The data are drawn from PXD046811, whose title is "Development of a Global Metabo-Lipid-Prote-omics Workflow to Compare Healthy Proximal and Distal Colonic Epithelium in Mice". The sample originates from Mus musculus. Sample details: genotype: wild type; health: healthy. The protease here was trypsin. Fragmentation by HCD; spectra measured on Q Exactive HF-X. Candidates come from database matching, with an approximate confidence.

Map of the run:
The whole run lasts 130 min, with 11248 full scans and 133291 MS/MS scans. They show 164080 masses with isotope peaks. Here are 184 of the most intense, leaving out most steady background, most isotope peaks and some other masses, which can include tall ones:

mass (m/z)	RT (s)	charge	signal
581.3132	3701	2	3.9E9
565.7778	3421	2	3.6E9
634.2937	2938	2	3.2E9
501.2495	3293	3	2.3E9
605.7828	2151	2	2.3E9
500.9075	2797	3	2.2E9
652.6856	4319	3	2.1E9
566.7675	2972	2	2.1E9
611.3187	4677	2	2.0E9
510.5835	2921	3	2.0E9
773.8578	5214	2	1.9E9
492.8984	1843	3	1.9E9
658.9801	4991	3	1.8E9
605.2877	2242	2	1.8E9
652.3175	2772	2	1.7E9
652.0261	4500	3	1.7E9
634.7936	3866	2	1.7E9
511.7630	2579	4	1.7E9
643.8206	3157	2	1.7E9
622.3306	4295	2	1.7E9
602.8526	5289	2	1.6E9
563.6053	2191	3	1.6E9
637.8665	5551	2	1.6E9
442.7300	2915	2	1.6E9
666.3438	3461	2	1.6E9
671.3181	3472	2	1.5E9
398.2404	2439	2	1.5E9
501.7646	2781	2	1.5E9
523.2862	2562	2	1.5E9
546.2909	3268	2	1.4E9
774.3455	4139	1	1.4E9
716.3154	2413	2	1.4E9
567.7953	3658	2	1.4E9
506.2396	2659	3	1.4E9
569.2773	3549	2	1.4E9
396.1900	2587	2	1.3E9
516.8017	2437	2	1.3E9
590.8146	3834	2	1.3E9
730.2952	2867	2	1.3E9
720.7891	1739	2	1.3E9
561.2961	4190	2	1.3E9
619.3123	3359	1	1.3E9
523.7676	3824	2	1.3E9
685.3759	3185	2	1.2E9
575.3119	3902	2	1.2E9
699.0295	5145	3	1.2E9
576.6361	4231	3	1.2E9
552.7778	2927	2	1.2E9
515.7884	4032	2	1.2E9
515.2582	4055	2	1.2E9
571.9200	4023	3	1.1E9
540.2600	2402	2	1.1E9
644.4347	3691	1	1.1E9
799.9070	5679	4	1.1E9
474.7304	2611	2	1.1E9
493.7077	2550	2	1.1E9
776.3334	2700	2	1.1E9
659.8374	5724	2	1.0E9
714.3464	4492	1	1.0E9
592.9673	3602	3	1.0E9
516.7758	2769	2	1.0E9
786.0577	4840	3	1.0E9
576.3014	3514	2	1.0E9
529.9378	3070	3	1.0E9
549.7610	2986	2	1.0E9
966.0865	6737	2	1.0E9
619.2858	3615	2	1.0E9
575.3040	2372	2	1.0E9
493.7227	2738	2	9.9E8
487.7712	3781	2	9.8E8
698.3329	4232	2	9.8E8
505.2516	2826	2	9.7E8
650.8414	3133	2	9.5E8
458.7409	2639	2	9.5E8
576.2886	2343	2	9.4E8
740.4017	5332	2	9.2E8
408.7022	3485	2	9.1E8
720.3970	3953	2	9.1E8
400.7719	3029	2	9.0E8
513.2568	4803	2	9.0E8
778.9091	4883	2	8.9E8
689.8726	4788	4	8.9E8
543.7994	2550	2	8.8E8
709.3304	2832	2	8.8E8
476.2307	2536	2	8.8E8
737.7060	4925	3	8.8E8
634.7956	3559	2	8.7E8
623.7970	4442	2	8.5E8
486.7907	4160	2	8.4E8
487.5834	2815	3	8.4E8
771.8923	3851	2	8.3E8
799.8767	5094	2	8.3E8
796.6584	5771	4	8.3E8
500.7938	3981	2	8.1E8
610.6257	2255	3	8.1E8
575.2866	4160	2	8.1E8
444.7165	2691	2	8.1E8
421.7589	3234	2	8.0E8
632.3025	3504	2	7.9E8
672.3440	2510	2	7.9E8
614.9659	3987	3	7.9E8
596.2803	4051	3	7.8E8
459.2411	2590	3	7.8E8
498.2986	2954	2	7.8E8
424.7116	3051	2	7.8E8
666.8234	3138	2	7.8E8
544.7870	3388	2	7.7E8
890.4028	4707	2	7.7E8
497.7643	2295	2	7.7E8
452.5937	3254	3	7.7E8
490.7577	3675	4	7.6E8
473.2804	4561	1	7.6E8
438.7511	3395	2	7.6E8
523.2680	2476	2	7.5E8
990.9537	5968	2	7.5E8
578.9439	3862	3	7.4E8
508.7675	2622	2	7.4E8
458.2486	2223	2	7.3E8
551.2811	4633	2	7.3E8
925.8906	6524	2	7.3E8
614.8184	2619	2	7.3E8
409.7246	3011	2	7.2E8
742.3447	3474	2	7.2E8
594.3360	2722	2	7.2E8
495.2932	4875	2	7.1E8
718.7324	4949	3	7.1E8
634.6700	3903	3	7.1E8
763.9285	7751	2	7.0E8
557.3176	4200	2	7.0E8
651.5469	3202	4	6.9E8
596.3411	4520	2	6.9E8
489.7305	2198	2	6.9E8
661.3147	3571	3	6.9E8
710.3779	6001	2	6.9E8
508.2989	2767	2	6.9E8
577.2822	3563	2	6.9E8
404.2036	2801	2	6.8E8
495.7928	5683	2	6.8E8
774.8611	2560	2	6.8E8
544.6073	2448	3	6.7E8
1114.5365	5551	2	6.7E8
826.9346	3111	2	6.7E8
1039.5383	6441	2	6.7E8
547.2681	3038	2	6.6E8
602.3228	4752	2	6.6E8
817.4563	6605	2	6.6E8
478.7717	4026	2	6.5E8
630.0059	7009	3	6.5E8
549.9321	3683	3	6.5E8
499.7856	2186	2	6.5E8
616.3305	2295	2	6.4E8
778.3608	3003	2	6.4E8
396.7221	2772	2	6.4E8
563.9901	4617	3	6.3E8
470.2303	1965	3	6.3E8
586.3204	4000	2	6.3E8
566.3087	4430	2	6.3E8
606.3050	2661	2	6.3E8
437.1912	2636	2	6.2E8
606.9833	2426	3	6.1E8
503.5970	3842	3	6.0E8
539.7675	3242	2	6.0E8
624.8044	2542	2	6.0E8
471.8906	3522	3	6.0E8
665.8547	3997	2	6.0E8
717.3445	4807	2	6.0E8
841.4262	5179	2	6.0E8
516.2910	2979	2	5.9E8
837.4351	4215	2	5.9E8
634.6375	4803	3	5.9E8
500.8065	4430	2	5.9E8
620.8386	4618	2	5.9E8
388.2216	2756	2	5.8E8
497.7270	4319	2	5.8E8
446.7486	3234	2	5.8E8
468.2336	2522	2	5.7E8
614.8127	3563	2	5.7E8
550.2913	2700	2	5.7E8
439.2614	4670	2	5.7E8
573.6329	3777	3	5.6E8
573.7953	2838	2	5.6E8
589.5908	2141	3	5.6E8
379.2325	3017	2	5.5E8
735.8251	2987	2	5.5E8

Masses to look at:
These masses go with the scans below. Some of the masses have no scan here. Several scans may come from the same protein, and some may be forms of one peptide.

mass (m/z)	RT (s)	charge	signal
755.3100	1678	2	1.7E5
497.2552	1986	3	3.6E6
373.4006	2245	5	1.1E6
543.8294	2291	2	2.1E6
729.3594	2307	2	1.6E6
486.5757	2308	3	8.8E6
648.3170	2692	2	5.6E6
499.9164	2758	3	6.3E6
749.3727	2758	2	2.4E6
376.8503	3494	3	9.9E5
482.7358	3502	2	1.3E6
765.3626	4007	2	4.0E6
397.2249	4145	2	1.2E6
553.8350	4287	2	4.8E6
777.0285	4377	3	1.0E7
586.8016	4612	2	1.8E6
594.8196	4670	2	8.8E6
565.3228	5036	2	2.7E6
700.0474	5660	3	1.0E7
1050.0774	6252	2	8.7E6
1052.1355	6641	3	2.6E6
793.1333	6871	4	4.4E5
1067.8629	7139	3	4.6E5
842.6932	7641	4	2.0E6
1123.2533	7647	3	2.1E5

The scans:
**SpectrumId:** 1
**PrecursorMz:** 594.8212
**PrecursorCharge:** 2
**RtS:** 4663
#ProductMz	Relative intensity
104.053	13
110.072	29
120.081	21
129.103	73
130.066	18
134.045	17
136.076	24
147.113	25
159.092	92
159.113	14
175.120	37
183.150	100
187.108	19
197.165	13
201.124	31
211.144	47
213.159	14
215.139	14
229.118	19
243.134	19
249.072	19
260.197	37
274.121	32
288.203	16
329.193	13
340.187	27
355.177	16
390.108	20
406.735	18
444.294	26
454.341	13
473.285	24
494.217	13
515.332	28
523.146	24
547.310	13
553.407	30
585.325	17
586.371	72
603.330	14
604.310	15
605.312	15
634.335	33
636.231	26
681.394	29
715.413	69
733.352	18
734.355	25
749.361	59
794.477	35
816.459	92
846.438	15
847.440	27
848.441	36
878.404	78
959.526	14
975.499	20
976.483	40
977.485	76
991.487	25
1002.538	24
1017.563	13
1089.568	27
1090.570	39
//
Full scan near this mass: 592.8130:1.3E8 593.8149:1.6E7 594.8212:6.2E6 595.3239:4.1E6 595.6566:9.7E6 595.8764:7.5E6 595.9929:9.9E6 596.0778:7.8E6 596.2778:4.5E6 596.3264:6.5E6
Interpreted peaks:
m/z 175.12: y1+
m/z 288.20: y2+
m/z 444.29: y4+
m/z 515.33: y5+
m/z 586.37: y6+
m/z 715.41: y7+
m/z 816.46: y8+
m/z 1002.54: y9+
m/z 1089.57: y10+
m/z 187.11: b2+
m/z 355.18: b3-H2O+
m/z 159.11: a2+
m/z 159.09: immonium W
Interpretation: VSWTEAAGVIR, probability 99%
Looks chimeric with: VEKIPGGIIEDSC[Carbamidomethyl]VLR (3+), giving b2+ 229.12, y5+ 634.34, b7+ 681.39, y6+ 749.36, b8+ 794.48, y7+ 878.40, y8+ 991.49

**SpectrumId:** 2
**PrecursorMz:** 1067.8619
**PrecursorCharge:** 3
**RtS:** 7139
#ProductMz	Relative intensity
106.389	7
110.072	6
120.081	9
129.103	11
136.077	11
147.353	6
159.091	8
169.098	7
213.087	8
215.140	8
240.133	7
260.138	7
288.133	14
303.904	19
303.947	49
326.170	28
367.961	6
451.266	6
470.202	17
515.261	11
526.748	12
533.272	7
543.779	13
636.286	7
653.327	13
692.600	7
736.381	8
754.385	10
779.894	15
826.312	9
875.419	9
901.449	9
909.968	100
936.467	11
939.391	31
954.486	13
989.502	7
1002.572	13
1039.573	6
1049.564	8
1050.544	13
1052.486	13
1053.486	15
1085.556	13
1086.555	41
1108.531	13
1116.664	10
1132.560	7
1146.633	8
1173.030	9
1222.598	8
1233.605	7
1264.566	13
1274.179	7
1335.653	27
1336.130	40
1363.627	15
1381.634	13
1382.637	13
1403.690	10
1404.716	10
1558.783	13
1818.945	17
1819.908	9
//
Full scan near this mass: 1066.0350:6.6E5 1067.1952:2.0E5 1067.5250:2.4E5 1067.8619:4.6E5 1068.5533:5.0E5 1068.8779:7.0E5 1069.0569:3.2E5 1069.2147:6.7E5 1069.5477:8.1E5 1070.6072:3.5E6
Interpreted peaks:
m/z 451.27: y3+
m/z 1818.95: y16+
m/z 909.97: y16++
m/z 826.31: b7+
m/z 939.39: b8+
m/z 470.20: b8++
m/z 1052.49: b9+
m/z 526.75: b9++
m/z 1381.63: b12+
m/z 901.45: y16-NH3++
m/z 1264.57: b11-H2O+
m/z 1363.63: b12-H2O+
m/z 110.07: immonium H
m/z 136.08: immonium Y
m/z 1053.49: b9+ 13C
m/z 1382.64: b12+ 13C
Interpretation: HLDC[Carbamidomethyl]DANLLETVPPDVGSMESLELLYLR selected as M+2, probability 60%

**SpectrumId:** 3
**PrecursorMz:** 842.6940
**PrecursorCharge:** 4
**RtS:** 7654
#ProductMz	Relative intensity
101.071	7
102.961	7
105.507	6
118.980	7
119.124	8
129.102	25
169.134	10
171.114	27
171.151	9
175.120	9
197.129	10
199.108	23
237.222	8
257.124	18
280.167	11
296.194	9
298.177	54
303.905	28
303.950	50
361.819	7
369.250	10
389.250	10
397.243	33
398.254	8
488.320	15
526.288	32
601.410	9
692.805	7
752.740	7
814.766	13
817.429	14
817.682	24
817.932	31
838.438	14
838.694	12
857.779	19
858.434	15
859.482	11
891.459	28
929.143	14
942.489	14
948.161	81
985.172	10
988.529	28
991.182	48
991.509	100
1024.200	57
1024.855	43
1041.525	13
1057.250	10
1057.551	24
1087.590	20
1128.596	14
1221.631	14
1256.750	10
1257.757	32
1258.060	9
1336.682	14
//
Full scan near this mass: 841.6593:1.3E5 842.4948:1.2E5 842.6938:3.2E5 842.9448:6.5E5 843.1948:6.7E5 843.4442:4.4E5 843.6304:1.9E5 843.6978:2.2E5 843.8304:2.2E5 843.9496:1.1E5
Interpreted peaks:
m/z 175.12: y1+
m/z 389.25: y3+
m/z 488.32: y4+
m/z 601.41: y5+
m/z 859.48: y7+
m/z 988.53: y8+
m/z 1087.59: y9+
m/z 1128.60: y19++
m/z 752.74: y19+++
m/z 1221.63: y21++
m/z 814.77: y21+++
m/z 857.78: y22+++
m/z 1336.68: y23++
m/z 891.46: y23+++
m/z 929.14: y24+++
m/z 948.16: y25+++
m/z 991.18: y26+++
m/z 1024.20: y27+++
m/z 817.43: y29++++
m/z 199.11: b2+
m/z 298.18: b3+
m/z 397.24: b4+
m/z 526.29: b5+
m/z 1041.53: b19++
m/z 280.17: b3-H2O+
m/z 171.11: a2+
m/z 369.25: a4+
m/z 838.44: prec-NH3++++
m/z 169.13: internal PV-CO
m/z 197.13: internal PV
m/z 817.68: y29++++ 13C
m/z 817.93: y29++++ 13C2
m/z 838.69: prec-NH3++++ 13C
m/z 991.51: y26+++ 13C
Interpretation: TPVVEGLTEGEEEELRAELAKVEEEIVTLR, probability 99%

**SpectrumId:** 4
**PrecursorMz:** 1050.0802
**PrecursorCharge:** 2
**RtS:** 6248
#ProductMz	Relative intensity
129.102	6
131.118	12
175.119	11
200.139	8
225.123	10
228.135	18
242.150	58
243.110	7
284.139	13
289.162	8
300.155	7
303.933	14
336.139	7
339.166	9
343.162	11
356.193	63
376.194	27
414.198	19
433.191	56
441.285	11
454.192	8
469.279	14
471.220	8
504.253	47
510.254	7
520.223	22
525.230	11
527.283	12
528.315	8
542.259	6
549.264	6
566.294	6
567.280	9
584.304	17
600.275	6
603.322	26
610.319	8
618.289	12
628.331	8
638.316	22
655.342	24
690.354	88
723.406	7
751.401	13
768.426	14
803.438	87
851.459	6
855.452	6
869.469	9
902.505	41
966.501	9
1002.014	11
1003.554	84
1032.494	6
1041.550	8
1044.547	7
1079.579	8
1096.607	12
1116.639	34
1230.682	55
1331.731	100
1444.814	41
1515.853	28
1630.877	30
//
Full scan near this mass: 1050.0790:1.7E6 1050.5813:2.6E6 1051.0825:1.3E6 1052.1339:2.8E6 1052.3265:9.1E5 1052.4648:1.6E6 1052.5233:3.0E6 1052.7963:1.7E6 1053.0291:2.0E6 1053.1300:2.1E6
Interpreted peaks:
m/z 175.12: y1+
m/z 289.16: y2+
m/z 376.19: y3+
m/z 504.25: y4+
m/z 603.32: y5+
m/z 690.35: y6+
m/z 803.44: y7+
m/z 902.51: y8+
m/z 1003.55: y9+
m/z 1116.64: y10+
m/z 1230.68: y11+
m/z 1331.73: y12+
m/z 1444.81: y13+
m/z 1515.85: y14+
m/z 1630.88: y15+
m/z 242.15: b2+
m/z 356.19: b3+
m/z 469.28: b4+
m/z 584.30: b5+
m/z 655.34: b6+
m/z 768.43: b7+
m/z 869.47: b8+
m/z 1096.61: b10+
m/z 225.12: b2-NH3+
m/z 339.17: b3-NH3+
m/z 566.29: b5-H2O+
m/z 567.28: b5-NH3+
m/z 638.32: b6-NH3+
m/z 751.40: b7-NH3+
m/z 851.46: b8-H2O+
m/z 1079.58: b10-NH3+
m/z 441.29: a4+
m/z 200.14: internal NL-CO
m/z 228.14: internal NL
m/z 243.11: internal QN
m/z 300.16: internal LDA
m/z 343.16: internal NLD
m/z 414.20: internal NLDA
m/z 471.22: internal QNLD
Interpretation: LQNLDALTNLTVLSVQSNR, probability 99%

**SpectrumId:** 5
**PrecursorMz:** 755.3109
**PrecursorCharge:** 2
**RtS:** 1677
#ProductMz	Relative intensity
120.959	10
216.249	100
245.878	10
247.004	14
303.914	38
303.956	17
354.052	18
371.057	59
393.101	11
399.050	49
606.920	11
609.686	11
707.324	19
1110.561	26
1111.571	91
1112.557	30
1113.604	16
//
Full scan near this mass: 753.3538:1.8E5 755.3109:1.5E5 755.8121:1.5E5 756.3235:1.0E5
Interpreted peaks:
m/z 707.32: y7+
Interpretation: GGGSDSNNNGVDSSSR, probability 60%

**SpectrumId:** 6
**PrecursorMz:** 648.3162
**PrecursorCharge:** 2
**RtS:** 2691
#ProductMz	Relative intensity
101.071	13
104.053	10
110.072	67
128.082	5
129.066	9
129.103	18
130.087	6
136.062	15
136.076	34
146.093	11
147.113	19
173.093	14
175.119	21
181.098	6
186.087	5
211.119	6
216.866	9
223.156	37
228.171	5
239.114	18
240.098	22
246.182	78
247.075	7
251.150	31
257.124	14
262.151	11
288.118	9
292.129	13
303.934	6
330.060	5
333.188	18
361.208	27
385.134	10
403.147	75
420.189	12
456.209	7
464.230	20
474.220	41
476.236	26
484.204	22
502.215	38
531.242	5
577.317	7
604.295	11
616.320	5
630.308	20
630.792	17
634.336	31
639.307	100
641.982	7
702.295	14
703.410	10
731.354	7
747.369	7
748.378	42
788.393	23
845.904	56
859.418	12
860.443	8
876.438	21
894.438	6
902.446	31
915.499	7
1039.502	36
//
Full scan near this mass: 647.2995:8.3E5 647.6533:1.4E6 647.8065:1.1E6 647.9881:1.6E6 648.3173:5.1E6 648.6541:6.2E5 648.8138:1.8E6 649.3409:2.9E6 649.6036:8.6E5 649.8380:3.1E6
Interpreted peaks:
m/z 175.12: y1+
m/z 262.15: y2+
m/z 333.19: y3+
m/z 464.23: y4+
m/z 577.32: y5+
m/z 634.34: y6+
m/z 748.38: y7+
m/z 876.44: y8+
m/z 1039.50: y9+
m/z 257.12: b2+
m/z 420.19: b3+
m/z 616.32: y6-H2O+
m/z 731.35: y7-NH3+
m/z 859.42: y8-NH3+
m/z 239.11: b2-H2O+
m/z 240.10: b2-NH3+
m/z 101.07: a1+
m/z 639.31: prec-H2O++
m/z 104.05: immonium M
m/z 136.08: immonium Y
Interpretation: QQYQNGLMASR, probability 90%

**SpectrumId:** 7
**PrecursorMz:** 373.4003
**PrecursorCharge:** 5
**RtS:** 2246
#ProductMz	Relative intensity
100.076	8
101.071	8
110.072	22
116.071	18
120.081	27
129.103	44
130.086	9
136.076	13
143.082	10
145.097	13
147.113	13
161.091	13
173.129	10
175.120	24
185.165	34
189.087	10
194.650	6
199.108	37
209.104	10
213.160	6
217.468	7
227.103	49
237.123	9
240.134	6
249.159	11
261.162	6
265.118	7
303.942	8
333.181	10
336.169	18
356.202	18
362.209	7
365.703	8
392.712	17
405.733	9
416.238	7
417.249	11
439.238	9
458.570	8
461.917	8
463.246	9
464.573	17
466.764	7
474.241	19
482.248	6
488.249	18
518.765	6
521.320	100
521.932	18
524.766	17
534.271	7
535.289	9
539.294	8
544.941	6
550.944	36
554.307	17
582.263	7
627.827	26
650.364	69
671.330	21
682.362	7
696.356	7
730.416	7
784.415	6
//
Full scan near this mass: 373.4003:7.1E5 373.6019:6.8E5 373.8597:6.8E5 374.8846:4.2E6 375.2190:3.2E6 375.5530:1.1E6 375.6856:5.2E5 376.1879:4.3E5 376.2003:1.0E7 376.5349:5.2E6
Interpreted peaks:
m/z 175.12: y1+
m/z 417.25: y3+
m/z 554.31: y4+
m/z 682.36: y5+
m/z 405.73: y6++
m/z 463.25: y7++
m/z 627.83: y10++
m/z 464.57: y11+++
m/z 488.25: y12+++
m/z 521.93: y13+++
m/z 550.94: y14+++
m/z 213.16: b2+
m/z 696.36: b7+
m/z 518.77: y8-H2O++
m/z 185.17: a2+
m/z 101.07: immonium Q
m/z 110.07: immonium H
Interpretation: VISTAHSLEDKQHLER, probability 99%

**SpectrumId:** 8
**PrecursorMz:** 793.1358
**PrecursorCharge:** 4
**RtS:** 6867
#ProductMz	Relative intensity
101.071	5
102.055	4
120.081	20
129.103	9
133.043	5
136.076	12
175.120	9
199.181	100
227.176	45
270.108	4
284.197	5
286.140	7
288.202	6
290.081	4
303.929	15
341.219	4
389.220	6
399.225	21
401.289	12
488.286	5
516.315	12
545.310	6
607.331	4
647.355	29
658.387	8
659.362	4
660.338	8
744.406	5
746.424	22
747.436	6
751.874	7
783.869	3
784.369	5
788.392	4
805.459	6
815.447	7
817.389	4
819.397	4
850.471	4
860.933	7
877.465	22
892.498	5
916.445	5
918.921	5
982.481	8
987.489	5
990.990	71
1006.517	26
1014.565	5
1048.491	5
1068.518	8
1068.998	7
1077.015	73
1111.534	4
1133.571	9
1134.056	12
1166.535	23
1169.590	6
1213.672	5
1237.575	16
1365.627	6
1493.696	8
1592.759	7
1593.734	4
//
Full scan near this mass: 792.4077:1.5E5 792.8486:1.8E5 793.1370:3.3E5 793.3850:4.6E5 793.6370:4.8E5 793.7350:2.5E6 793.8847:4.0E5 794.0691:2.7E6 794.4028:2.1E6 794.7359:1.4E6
Interpreted peaks:
m/z 175.12: y1+
m/z 288.20: y2+
m/z 545.31: y4+
m/z 658.39: y5+
m/z 805.46: y6+
m/z 892.50: y7+
m/z 1006.52: y8+
m/z 1169.59: y9+
m/z 1111.53: b10+
m/z 783.87: b14++
m/z 819.40: b15++
m/z 918.92: b17-NH3++
m/z 101.07: immonium Q
m/z 102.06: immonium E
m/z 120.08: immonium F
m/z 136.08: immonium Y
m/z 784.37: b14++ 13C
Interpretation: GNKPDFHLAMPTEQAESFYNSFLEQLR, probability 90%
Looks chimeric with: IIGDPYKVQQAC[Carbamidomethyl]EMVMDILR (3+), giving b2+ 227.18, b3+ 284.20, b4+ 399.23, y3+ 401.29, y4+ 516.32, y5+ 647.36, y6+ 746.42, y7+ 877.47, b9+ 1014.57, y9+ 1166.54, y10+ 1237.58, y11+ 1365.63, y12+ 1493.70, y13+ 1592.76

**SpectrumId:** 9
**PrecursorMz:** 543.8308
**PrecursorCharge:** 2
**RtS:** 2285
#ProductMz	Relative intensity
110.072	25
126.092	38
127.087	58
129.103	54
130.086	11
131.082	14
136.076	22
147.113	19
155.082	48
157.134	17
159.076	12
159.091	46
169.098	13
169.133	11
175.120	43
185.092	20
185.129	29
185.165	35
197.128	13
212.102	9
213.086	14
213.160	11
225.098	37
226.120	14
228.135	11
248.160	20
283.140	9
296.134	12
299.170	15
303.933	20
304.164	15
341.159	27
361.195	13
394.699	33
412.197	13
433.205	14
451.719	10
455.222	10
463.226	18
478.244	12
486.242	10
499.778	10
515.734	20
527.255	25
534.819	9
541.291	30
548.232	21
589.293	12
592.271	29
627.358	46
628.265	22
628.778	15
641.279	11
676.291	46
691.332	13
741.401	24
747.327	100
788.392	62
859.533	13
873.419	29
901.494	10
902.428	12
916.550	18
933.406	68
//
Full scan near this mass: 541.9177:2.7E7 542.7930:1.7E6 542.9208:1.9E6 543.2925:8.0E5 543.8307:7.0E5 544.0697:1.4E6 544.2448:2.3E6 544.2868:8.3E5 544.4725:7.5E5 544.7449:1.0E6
Interpreted peaks:
m/z 147.11: y1+
m/z 248.16: y2+
m/z 859.53: y8+
m/z 916.55: y9+
m/z 228.14: b3+
m/z 299.17: b4+
m/z 627.36: b7+
m/z 129.10: y1-H2O+
m/z 130.09: y1-NH3+
m/z 534.82: prec-H2O++
Interpretation: AVGANTIVLTK, probability 80%

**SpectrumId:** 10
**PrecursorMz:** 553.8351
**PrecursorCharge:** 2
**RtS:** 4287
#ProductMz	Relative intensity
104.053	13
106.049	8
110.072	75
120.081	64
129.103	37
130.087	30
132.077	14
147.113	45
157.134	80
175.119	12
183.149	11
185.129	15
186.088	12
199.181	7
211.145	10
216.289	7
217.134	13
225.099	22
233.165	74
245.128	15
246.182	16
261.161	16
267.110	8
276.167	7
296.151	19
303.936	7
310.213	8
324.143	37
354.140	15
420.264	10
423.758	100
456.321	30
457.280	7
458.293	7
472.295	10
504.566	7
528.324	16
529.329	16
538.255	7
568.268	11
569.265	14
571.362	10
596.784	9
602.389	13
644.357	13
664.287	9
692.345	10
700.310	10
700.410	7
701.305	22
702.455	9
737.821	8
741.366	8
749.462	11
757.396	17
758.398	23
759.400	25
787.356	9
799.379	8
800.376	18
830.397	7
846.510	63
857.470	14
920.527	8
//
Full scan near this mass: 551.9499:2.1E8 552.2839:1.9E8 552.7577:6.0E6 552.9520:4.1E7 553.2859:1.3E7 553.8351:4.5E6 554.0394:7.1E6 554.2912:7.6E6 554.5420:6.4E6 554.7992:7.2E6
Interpreted peaks:
m/z 147.11: y1+
m/z 602.39: y5+
m/z 749.46: y6+
m/z 846.51: y7+
m/z 423.76: y7++
m/z 261.16: b2+
m/z 129.10: y1-H2O+
m/z 130.09: y1-NH3+
m/z 233.17: a2+
m/z 472.30: internal PFKV
m/z 571.36: internal PFKVV
m/z 120.08: immonium F
Interpretation: FLPFKVVEK, probability 95%

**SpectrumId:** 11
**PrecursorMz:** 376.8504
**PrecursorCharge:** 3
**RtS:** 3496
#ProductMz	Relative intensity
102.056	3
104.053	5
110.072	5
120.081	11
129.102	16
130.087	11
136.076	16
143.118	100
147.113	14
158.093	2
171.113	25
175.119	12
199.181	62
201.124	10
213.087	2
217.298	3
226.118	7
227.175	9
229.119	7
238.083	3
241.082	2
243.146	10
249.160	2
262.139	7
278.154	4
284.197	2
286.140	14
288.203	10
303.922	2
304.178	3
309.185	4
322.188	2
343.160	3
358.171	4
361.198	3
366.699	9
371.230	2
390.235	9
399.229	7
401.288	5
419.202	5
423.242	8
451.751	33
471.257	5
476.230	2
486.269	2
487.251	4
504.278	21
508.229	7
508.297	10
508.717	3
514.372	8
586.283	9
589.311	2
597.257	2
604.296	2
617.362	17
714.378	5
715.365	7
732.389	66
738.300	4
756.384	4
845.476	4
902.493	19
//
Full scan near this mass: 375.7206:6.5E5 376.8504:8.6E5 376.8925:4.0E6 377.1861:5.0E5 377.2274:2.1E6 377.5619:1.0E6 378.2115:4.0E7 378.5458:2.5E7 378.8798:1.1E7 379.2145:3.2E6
Interpreted peaks:
m/z 175.12: y1+
m/z 288.20: y2+
m/z 508.23: y9++
m/z 171.11: b2+
m/z 286.14: b3+
m/z 158.09: y1-NH3+
m/z 143.12: a2+
m/z 104.05: immonium M
m/z 136.08: immonium Y
Interpretation: LGDMSSYSIR, probability 95%
Looks chimeric with: IIGIDINKDK (3+), giving y1+ 147.11, b2+ 227.18, y2+ 262.14, b3+ 284.20, y3+ 390.24, y4+ 504.28, y5+ 617.36, y6+ 732.39, y7+ 845.48, y8+ 902.49

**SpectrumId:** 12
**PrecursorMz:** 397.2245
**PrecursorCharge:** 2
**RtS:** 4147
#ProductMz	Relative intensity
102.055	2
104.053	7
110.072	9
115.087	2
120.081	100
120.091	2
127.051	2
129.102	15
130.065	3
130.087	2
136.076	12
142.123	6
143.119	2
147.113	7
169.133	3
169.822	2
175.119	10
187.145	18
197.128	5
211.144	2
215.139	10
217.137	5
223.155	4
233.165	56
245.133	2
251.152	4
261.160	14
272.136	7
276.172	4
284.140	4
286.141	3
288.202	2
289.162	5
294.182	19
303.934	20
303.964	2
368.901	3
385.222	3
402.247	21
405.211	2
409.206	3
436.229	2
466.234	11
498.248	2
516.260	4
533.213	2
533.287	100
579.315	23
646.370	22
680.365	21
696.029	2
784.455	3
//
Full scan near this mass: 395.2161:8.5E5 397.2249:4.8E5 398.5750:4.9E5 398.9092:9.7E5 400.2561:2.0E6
Interpreted peaks:
m/z 147.11: y1+
m/z 294.18: y2+
m/z 409.21: y3+
m/z 466.23: y4+
m/z 579.32: y5+
m/z 680.37: y6+
m/z 215.14: b2+
m/z 129.10: y1-H2O+
m/z 130.09: y1-NH3+
m/z 276.17: y2-H2O+
m/z 197.13: b2-H2O+
m/z 187.15: a2+
m/z 286.14: internal LGD
m/z 120.08: immonium F
Interpretation: ITLGDFK, probability 90%

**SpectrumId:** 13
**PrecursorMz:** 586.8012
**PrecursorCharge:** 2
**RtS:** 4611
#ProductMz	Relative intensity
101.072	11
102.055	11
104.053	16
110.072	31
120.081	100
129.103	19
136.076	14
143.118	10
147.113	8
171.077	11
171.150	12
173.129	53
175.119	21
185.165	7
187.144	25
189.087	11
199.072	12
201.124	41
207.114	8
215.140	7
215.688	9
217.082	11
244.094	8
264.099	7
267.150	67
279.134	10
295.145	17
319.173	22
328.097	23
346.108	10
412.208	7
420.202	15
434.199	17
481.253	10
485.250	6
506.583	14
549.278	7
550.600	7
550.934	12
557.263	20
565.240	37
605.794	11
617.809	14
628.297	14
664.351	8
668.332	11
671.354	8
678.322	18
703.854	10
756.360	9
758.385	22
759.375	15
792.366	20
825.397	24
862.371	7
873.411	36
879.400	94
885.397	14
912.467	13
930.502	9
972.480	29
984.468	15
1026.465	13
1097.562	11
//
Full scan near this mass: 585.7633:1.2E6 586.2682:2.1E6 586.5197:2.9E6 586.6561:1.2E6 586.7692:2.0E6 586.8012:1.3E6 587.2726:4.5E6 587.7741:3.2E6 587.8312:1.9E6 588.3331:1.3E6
Interpreted peaks:
m/z 175.12: y1+
m/z 485.25: y3+
m/z 671.35: y5+
m/z 758.39: y6+
m/z 873.41: y7+
m/z 972.48: y8+
m/z 201.12: b2+
m/z 173.13: a2+
m/z 120.08: immonium F
m/z 136.08: immonium Y
Interpretation: SLVDSSVYFR, probability 99%
Looks chimeric with: FFSNLMDSGR (2+), giving b2+ 295.15, y3+ 319.17, y4+ 434.20, y5+ 565.24, y6+ 678.32, y7+ 792.37, y8+ 879.40, y9+ 1026.47

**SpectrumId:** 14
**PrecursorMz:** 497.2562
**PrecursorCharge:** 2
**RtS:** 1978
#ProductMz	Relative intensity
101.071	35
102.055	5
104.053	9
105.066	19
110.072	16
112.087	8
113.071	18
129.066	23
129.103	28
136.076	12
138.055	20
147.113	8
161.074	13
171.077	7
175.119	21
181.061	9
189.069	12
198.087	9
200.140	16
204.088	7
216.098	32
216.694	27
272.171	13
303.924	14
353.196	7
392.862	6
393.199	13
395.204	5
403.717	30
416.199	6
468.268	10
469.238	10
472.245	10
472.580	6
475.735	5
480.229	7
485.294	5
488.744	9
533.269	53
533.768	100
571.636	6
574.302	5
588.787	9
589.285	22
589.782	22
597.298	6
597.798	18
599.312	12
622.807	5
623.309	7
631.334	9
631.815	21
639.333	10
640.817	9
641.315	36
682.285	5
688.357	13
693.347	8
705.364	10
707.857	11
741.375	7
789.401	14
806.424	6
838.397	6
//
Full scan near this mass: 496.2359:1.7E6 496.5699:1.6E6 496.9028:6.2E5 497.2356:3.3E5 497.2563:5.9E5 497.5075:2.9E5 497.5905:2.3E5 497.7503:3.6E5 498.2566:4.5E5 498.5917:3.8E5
Interpreted peaks: no ion series assigned
Interpretation: no reliable match

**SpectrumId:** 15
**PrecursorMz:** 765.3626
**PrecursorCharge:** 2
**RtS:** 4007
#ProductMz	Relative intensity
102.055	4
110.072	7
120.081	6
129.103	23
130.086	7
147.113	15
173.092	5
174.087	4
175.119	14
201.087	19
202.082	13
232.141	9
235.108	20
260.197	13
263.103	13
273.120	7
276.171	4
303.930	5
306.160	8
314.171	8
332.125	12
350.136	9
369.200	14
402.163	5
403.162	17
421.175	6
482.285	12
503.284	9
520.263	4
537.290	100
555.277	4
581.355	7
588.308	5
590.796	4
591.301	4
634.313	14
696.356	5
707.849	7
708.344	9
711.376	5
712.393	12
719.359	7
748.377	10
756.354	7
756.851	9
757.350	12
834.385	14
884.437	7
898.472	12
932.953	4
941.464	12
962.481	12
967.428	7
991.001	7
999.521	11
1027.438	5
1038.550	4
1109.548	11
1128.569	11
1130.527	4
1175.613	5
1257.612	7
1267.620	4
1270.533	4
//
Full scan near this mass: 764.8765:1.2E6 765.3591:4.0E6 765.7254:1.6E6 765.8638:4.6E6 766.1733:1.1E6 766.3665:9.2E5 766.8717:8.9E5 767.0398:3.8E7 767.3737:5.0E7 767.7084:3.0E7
Interpreted peaks:
m/z 147.11: y1+
m/z 260.20: y2+
m/z 503.28: y4+
m/z 719.36: y6+
m/z 834.39: y7+
m/z 962.48: y8+
m/z 1109.55: y9+
m/z 555.28: y9++
m/z 590.80: y10++
m/z 1267.62: y11+
m/z 634.31: y11++
m/z 707.85: y12++
m/z 263.10: b2+
m/z 350.14: b3+
m/z 421.18: b4+
m/z 1027.44: b9+
m/z 1270.53: b11+
m/z 129.10: y1-H2O+
m/z 130.09: y1-NH3+
m/z 332.13: b3-H2O+
m/z 403.16: b4-H2O+
m/z 235.11: a2+
m/z 756.35: prec-H2O++
m/z 756.85: prec-NH3++
m/z 102.06: immonium E
m/z 120.08: immonium F
m/z 591.30: y10++ 13C
m/z 757.35: prec-NH3++ 13C
Interpretation: DFSAFKDTDNELK, probability 99%
Looks chimeric with: NSAEETWMVIHGR (2+), giving y1+ 175.12, b2+ 202.08, y2+ 232.14, b3+ 273.12, y3+ 369.20, b4+ 402.16, y4+ 482.29, y5+ 581.36, y6+ 712.39, y7+ 898.47, y8+ 999.52, y9+ 1128.57, y10+ 1257.61

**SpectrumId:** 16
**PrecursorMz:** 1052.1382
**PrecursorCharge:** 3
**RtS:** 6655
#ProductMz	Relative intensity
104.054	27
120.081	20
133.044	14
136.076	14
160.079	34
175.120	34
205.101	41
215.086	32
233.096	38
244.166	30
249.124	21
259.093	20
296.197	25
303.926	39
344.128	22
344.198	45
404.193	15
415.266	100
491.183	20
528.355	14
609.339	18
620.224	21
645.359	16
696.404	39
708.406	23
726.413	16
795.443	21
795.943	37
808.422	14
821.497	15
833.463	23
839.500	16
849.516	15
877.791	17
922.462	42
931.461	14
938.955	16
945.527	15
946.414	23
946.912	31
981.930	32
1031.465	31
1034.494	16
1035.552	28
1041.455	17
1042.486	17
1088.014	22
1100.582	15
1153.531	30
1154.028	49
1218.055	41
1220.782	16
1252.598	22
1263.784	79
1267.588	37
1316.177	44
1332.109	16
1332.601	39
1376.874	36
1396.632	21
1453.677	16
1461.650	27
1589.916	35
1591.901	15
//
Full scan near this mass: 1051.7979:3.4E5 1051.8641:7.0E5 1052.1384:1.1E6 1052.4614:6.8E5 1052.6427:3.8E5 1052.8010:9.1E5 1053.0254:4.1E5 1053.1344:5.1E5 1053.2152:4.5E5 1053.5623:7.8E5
Interpreted peaks: no ion series assigned
Interpretation: no peptide assigned

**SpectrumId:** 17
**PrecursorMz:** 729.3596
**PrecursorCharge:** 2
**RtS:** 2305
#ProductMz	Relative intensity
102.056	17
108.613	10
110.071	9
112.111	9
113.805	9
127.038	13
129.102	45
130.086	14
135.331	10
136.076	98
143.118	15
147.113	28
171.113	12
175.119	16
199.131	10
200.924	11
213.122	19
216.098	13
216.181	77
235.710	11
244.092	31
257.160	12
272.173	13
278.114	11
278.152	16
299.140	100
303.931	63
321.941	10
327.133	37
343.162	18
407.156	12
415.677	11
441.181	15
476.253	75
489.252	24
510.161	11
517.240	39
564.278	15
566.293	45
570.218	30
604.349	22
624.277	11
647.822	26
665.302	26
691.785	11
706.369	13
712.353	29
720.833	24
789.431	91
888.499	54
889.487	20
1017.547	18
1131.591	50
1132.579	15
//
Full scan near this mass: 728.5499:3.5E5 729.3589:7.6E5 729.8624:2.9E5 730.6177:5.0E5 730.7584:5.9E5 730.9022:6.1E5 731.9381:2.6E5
Interpreted peaks:
m/z 147.11: y1+
m/z 278.15: y2+
m/z 476.25: y4+
m/z 604.35: y5+
m/z 789.43: y7+
m/z 888.50: y8+
m/z 1017.55: y9+
m/z 1131.59: y10+
m/z 566.29: y10++
m/z 647.82: y11++
m/z 327.13: b2+
m/z 441.18: b3+
m/z 570.22: b4+
m/z 129.10: y1-H2O+
m/z 130.09: y1-NH3+
m/z 299.14: a2+
m/z 720.83: prec-NH3++
m/z 216.10: internal NE-CO
m/z 244.09: internal NE
m/z 257.16: internal QK
m/z 278.11: internal YN
m/z 343.16: internal NEV
m/z 407.16: internal YNE
m/z 102.06: immonium E
m/z 136.08: immonium Y
Interpretation: YYNEVGQKPTMK, probability 99%

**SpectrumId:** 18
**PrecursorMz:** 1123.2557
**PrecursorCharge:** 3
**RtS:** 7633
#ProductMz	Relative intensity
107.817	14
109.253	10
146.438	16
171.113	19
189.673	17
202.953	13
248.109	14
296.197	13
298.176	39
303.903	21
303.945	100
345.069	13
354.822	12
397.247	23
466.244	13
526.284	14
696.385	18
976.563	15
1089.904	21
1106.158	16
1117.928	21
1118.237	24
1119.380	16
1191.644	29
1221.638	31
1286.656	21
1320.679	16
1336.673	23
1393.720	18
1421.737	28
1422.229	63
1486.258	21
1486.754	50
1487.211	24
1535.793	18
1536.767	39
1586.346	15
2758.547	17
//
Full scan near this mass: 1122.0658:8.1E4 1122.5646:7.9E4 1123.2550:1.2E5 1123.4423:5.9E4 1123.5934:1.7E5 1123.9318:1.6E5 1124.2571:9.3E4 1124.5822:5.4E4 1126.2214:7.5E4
Same neutral mass as scan 3, in a different charge state and at about the same time. Recurring here: scan 3's b3+, b4+, b5+, y21++ and y23++.
Interpreted peaks:
m/z 1221.64: y21++
m/z 1336.67: y23++
m/z 1421.74: y25++
m/z 1486.26: y26++
m/z 1535.79: y27++
m/z 298.18: b3+
m/z 397.25: b4+
m/z 526.28: b5+
m/z 696.39: b7+
m/z 171.11: a2+
m/z 296.20: internal PVV
m/z 1422.23: y25++ 13C
m/z 1486.75: y26++ 13C
Interpretation: TPVVEGLTEGEEEELRAELAKVEEEIVTLR, probability 60%

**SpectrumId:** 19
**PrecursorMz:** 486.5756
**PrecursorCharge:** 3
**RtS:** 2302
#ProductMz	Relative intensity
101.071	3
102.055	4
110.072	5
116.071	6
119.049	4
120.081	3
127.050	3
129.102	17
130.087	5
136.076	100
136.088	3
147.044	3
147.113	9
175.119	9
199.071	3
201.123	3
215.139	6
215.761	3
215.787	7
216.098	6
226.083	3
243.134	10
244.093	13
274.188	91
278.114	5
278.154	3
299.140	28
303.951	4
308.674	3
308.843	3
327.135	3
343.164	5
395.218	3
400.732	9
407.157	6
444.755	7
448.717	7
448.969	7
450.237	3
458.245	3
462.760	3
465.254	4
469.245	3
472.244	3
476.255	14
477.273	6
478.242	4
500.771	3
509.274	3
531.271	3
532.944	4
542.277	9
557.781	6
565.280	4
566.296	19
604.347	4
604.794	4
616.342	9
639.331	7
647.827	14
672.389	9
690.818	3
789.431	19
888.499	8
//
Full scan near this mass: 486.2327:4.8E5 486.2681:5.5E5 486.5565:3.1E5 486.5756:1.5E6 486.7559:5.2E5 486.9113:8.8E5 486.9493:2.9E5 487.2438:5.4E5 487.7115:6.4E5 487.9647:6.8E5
Same neutral mass as scan 17, in a different charge state and at about the same time. The peaks in common include scan 17's y1+, y2+, y4+, y5+, y7+, y8+, y10++ and y11++.
Interpreted peaks:
m/z 147.11: y1+
m/z 278.15: y2+
m/z 476.26: y4+
m/z 604.35: y5+
m/z 789.43: y7+
m/z 395.22: y7++
m/z 888.50: y8+
m/z 444.76: y8++
m/z 509.27: y9++
m/z 566.30: y10++
m/z 647.83: y11++
m/z 327.14: b2+
m/z 129.10: y1-H2O+
m/z 130.09: y1-NH3+
m/z 458.25: y4-H2O+
m/z 557.78: y10-NH3++
m/z 299.14: a2+
m/z 216.10: internal NE-CO
m/z 226.08: internal NE-H2O
m/z 244.09: internal NE
m/z 278.11: internal YN
m/z 343.16: internal NEV
m/z 407.16: internal YNE
m/z 101.07: immonium Q
m/z 102.06: immonium E
m/z 136.08: immonium Y
Interpretation: YYNEVGQKPTMK, probability 99%

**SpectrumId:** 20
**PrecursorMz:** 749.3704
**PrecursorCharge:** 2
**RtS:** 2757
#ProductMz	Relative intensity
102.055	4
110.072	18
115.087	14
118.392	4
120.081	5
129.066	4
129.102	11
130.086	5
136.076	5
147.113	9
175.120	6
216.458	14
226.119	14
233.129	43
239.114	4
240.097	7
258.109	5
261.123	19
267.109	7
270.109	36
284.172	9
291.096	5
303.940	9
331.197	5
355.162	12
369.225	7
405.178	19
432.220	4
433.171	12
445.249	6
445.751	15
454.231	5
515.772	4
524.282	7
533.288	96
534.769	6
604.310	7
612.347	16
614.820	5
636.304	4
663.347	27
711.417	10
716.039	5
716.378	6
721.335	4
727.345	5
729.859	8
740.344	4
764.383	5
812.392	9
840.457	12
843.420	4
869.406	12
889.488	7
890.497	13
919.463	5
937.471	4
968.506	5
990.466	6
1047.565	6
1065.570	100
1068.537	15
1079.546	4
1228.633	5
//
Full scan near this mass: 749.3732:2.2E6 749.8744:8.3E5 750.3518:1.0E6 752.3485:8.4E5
Interpreted peaks:
m/z 147.11: y1+
m/z 284.17: y2+
m/z 612.35: y6+
m/z 711.42: y7+
m/z 840.46: y8+
m/z 1065.57: y10+
m/z 533.29: y10++
m/z 1228.63: y11+
m/z 614.82: y11++
m/z 663.35: y12++
m/z 270.11: b3+
m/z 433.17: b4+
m/z 129.10: y1-H2O+
m/z 130.09: y1-NH3+
m/z 1047.57: y10-H2O+
m/z 524.28: y10-H2O++
m/z 405.18: a4+
m/z 129.07: internal GA
m/z 226.12: internal PQ
m/z 233.13: internal PY-CO
m/z 240.10: internal QE-H2O
m/z 258.11: internal QE
m/z 261.12: internal PY
m/z 355.16: internal PQE
m/z 454.23: internal PQEV
m/z 102.06: immonium E
m/z 110.07: immonium H
m/z 136.08: immonium Y
Interpretation: GDPYPQEVGATVHK, probability 99%

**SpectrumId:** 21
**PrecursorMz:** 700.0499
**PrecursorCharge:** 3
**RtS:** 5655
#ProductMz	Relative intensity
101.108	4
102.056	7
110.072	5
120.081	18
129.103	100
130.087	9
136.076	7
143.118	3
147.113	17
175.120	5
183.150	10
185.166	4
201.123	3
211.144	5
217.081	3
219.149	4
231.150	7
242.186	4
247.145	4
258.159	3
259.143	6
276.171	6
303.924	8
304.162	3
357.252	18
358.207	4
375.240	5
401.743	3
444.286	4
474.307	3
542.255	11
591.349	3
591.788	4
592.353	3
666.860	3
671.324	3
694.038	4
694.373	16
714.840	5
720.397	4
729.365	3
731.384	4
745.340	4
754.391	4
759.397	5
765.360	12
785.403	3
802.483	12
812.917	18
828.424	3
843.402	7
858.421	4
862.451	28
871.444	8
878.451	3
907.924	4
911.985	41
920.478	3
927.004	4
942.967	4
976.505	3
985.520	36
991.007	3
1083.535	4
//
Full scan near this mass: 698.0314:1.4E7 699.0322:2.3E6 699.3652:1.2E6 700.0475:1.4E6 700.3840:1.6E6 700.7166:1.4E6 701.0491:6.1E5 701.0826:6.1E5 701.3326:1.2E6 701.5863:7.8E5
Interpreted peaks:
m/z 147.11: y1+
m/z 357.25: y3+
m/z 444.29: y4+
m/z 591.35: y5+
m/z 720.40: y6+
m/z 666.86: y11++
m/z 731.38: y12++
m/z 812.92: y13++
m/z 862.45: y14++
m/z 911.99: y15++
m/z 985.52: y16++
m/z 276.17: b2+
m/z 375.24: b3+
m/z 474.31: b4+
m/z 754.39: b12++
m/z 871.44: b14++
m/z 976.51: b16++
m/z 129.10: y1-H2O+
m/z 130.09: y1-NH3+
m/z 242.19: y2-H2O+
m/z 258.16: b2-H2O+
m/z 259.14: b2-NH3+
m/z 101.11: a1+
m/z 694.04: prec-H2O+++
m/z 694.37: prec-NH3+++
m/z 183.15: internal PL-CO
m/z 211.14: internal PL
m/z 219.15: internal FV-CO
m/z 247.15: internal FV
m/z 102.06: immonium E
m/z 120.08: immonium F
m/z 136.08: immonium Y
Interpretation: KFVVYEVLREDEFSPLK, probability 99%

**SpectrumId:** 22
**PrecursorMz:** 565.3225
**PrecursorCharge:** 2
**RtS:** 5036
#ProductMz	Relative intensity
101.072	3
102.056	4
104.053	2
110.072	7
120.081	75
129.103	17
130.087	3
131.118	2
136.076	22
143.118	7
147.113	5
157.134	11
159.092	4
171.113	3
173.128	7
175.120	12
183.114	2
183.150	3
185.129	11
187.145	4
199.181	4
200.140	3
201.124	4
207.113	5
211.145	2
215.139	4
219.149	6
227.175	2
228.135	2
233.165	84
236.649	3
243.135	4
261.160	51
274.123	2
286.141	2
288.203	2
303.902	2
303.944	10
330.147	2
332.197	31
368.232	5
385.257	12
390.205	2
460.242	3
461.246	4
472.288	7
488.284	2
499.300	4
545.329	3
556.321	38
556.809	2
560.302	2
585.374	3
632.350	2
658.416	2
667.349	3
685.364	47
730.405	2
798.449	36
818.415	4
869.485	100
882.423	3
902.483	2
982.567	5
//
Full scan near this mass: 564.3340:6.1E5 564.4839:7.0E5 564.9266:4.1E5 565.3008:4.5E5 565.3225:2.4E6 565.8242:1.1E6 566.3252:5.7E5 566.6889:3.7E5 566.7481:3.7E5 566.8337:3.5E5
Interpreted peaks:
m/z 175.12: y1+
m/z 288.20: y2+
m/z 385.26: y3+
m/z 499.30: y4+
m/z 556.32: y5+
m/z 685.36: y6+
m/z 798.45: y7+
m/z 869.49: y8+
m/z 982.57: y9+
m/z 261.16: b2+
m/z 332.20: b3+
m/z 368.23: y3-NH3+
m/z 667.35: y6-H2O+
m/z 233.17: a2+
m/z 556.81: prec-NH3++
m/z 157.13: internal LA-CO
m/z 183.15: internal PL-CO
m/z 185.13: internal LA
m/z 211.15: internal PL
m/z 215.14: internal LE-CO
m/z 243.14: internal LE
m/z 102.06: immonium E
m/z 120.08: immonium F
Interpretation: FLALEGNPLR, probability 99%

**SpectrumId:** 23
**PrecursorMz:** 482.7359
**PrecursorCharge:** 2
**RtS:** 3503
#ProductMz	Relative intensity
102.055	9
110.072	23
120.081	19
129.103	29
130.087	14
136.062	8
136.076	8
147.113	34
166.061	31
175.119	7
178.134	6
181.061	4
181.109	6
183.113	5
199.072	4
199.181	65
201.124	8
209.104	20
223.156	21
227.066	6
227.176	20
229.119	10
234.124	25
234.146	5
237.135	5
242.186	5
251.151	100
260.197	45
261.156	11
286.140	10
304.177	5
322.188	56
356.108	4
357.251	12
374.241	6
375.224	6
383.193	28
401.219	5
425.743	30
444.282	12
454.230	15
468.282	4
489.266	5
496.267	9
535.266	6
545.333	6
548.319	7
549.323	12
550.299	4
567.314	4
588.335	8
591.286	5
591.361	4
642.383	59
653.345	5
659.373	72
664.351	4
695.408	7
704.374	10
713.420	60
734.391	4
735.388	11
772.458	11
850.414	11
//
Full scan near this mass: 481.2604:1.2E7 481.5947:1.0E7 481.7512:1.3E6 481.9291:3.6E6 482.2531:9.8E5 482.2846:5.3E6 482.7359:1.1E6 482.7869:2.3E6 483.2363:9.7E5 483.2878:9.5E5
Relative to scan 21, the neutral mass is about 1133.67 Da lighter. The peaks in common include that scan's y1+, y3+ and y4+.
Interpreted peaks:
m/z 147.11: y1+
m/z 260.20: y2+
m/z 357.25: y3+
m/z 444.28: y4+
m/z 129.10: y1-H2O+
m/z 130.09: y1-NH3+
m/z 242.19: y2-H2O+
m/z 227.07: b2-H2O+
m/z 356.11: b3-H2O+
m/z 102.06: a1+
m/z 120.08: immonium F
Interpretation: EDEFSPLK, probability 90%

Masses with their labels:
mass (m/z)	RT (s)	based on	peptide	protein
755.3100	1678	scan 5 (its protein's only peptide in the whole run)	GGGSDSNNNGVDSSSR (uncertain)	Uncharacterized protein (Q9D6J0), if the peptide is right (rests on one peptide)
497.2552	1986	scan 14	not assigned	-
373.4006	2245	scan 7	VISTAHSLEDKQHLER	Cryzl1
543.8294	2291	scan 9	AVGANTIVLTK (uncertain)	Cnnm4, if the peptide is right
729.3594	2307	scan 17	YYNEVGQKPTMK	Fech
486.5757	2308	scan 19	YYNEVGQKPTMK	Fech
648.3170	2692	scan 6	QQYQNGLMASR	Cnnm4
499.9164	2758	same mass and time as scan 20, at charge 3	GDPYPQEVGATVHK	Fech
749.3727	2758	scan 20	GDPYPQEVGATVHK	Fech
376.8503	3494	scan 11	LGDMSSYSIR	Tpd52l2
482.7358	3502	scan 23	EDEFSPLK	Uap1
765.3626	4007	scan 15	DFSAFKDTDNELK	Cnnm4
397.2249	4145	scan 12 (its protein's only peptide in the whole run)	ITLGDFK	Dvl2 (rests on one peptide)
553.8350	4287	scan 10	FLPFKVVEK	Hspa5
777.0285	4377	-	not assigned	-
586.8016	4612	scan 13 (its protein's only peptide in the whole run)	SLVDSSVYFR	Borcs8 (rests on one peptide)
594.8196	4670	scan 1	VSWTEAAGVIR	Cryzl1
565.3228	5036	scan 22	FLALEGNPLR	Lrrc40
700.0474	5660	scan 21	KFVVYEVLREDEFSPLK	Uap1
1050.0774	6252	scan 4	LQNLDALTNLTVLSVQSNR	Ppp1r7
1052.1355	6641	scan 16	not assigned	-
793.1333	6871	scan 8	GNKPDFHLAMPTEQAESFYNSFLEQLR	Dtd1
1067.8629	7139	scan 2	HLDC[Carbamidomethyl]DANLLETVPPDVGSMESLELLYLR selected as M+2 (uncertain)	Lrrc40, if the peptide is right
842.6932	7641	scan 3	TPVVEGLTEGEEEELRAELAKVEEEIVTLR	Tpd52l2
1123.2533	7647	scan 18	TPVVEGLTEGEEEELRAELAKVEEEIVTLR (uncertain)	Tpd52l2, if the peptide is right

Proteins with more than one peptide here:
- Scans 1 and 7: 2 peptides of Quinone oxidoreductase-like protein 1 (Cryzl1, Q921W4). These scans cover residues 117-127 and 172-187 of its 348 residues.
- Scans 3 and 11: 2 peptides of Tumor protein D54 (Tpd52l2, Q9CYZ2). These scans cover residues 35-64 and 155-164 of its 220 residues. Scan 18 may belong here too.
- Scans 6 and 15: 2 peptides of Metal transporter CNNM4 (Cnnm4, Q69ZF7). These scans cover residues 528-540 and 710-720 of its 771 residues. Scan 9 may belong here too.
- Scans 17, 19 and 20: 2 peptides of Ferrochelatase, mitochondrial (Fech, P22315). These scans cover residues 208-219 and 272-285 of its 422 residues.
- Scans 21 and 23: 2 peptides of UDP-N-acetylhexosamine pyrophosphorylase (Uap1, Q91YN5). These scans cover residues 391-407 of its 522 residues.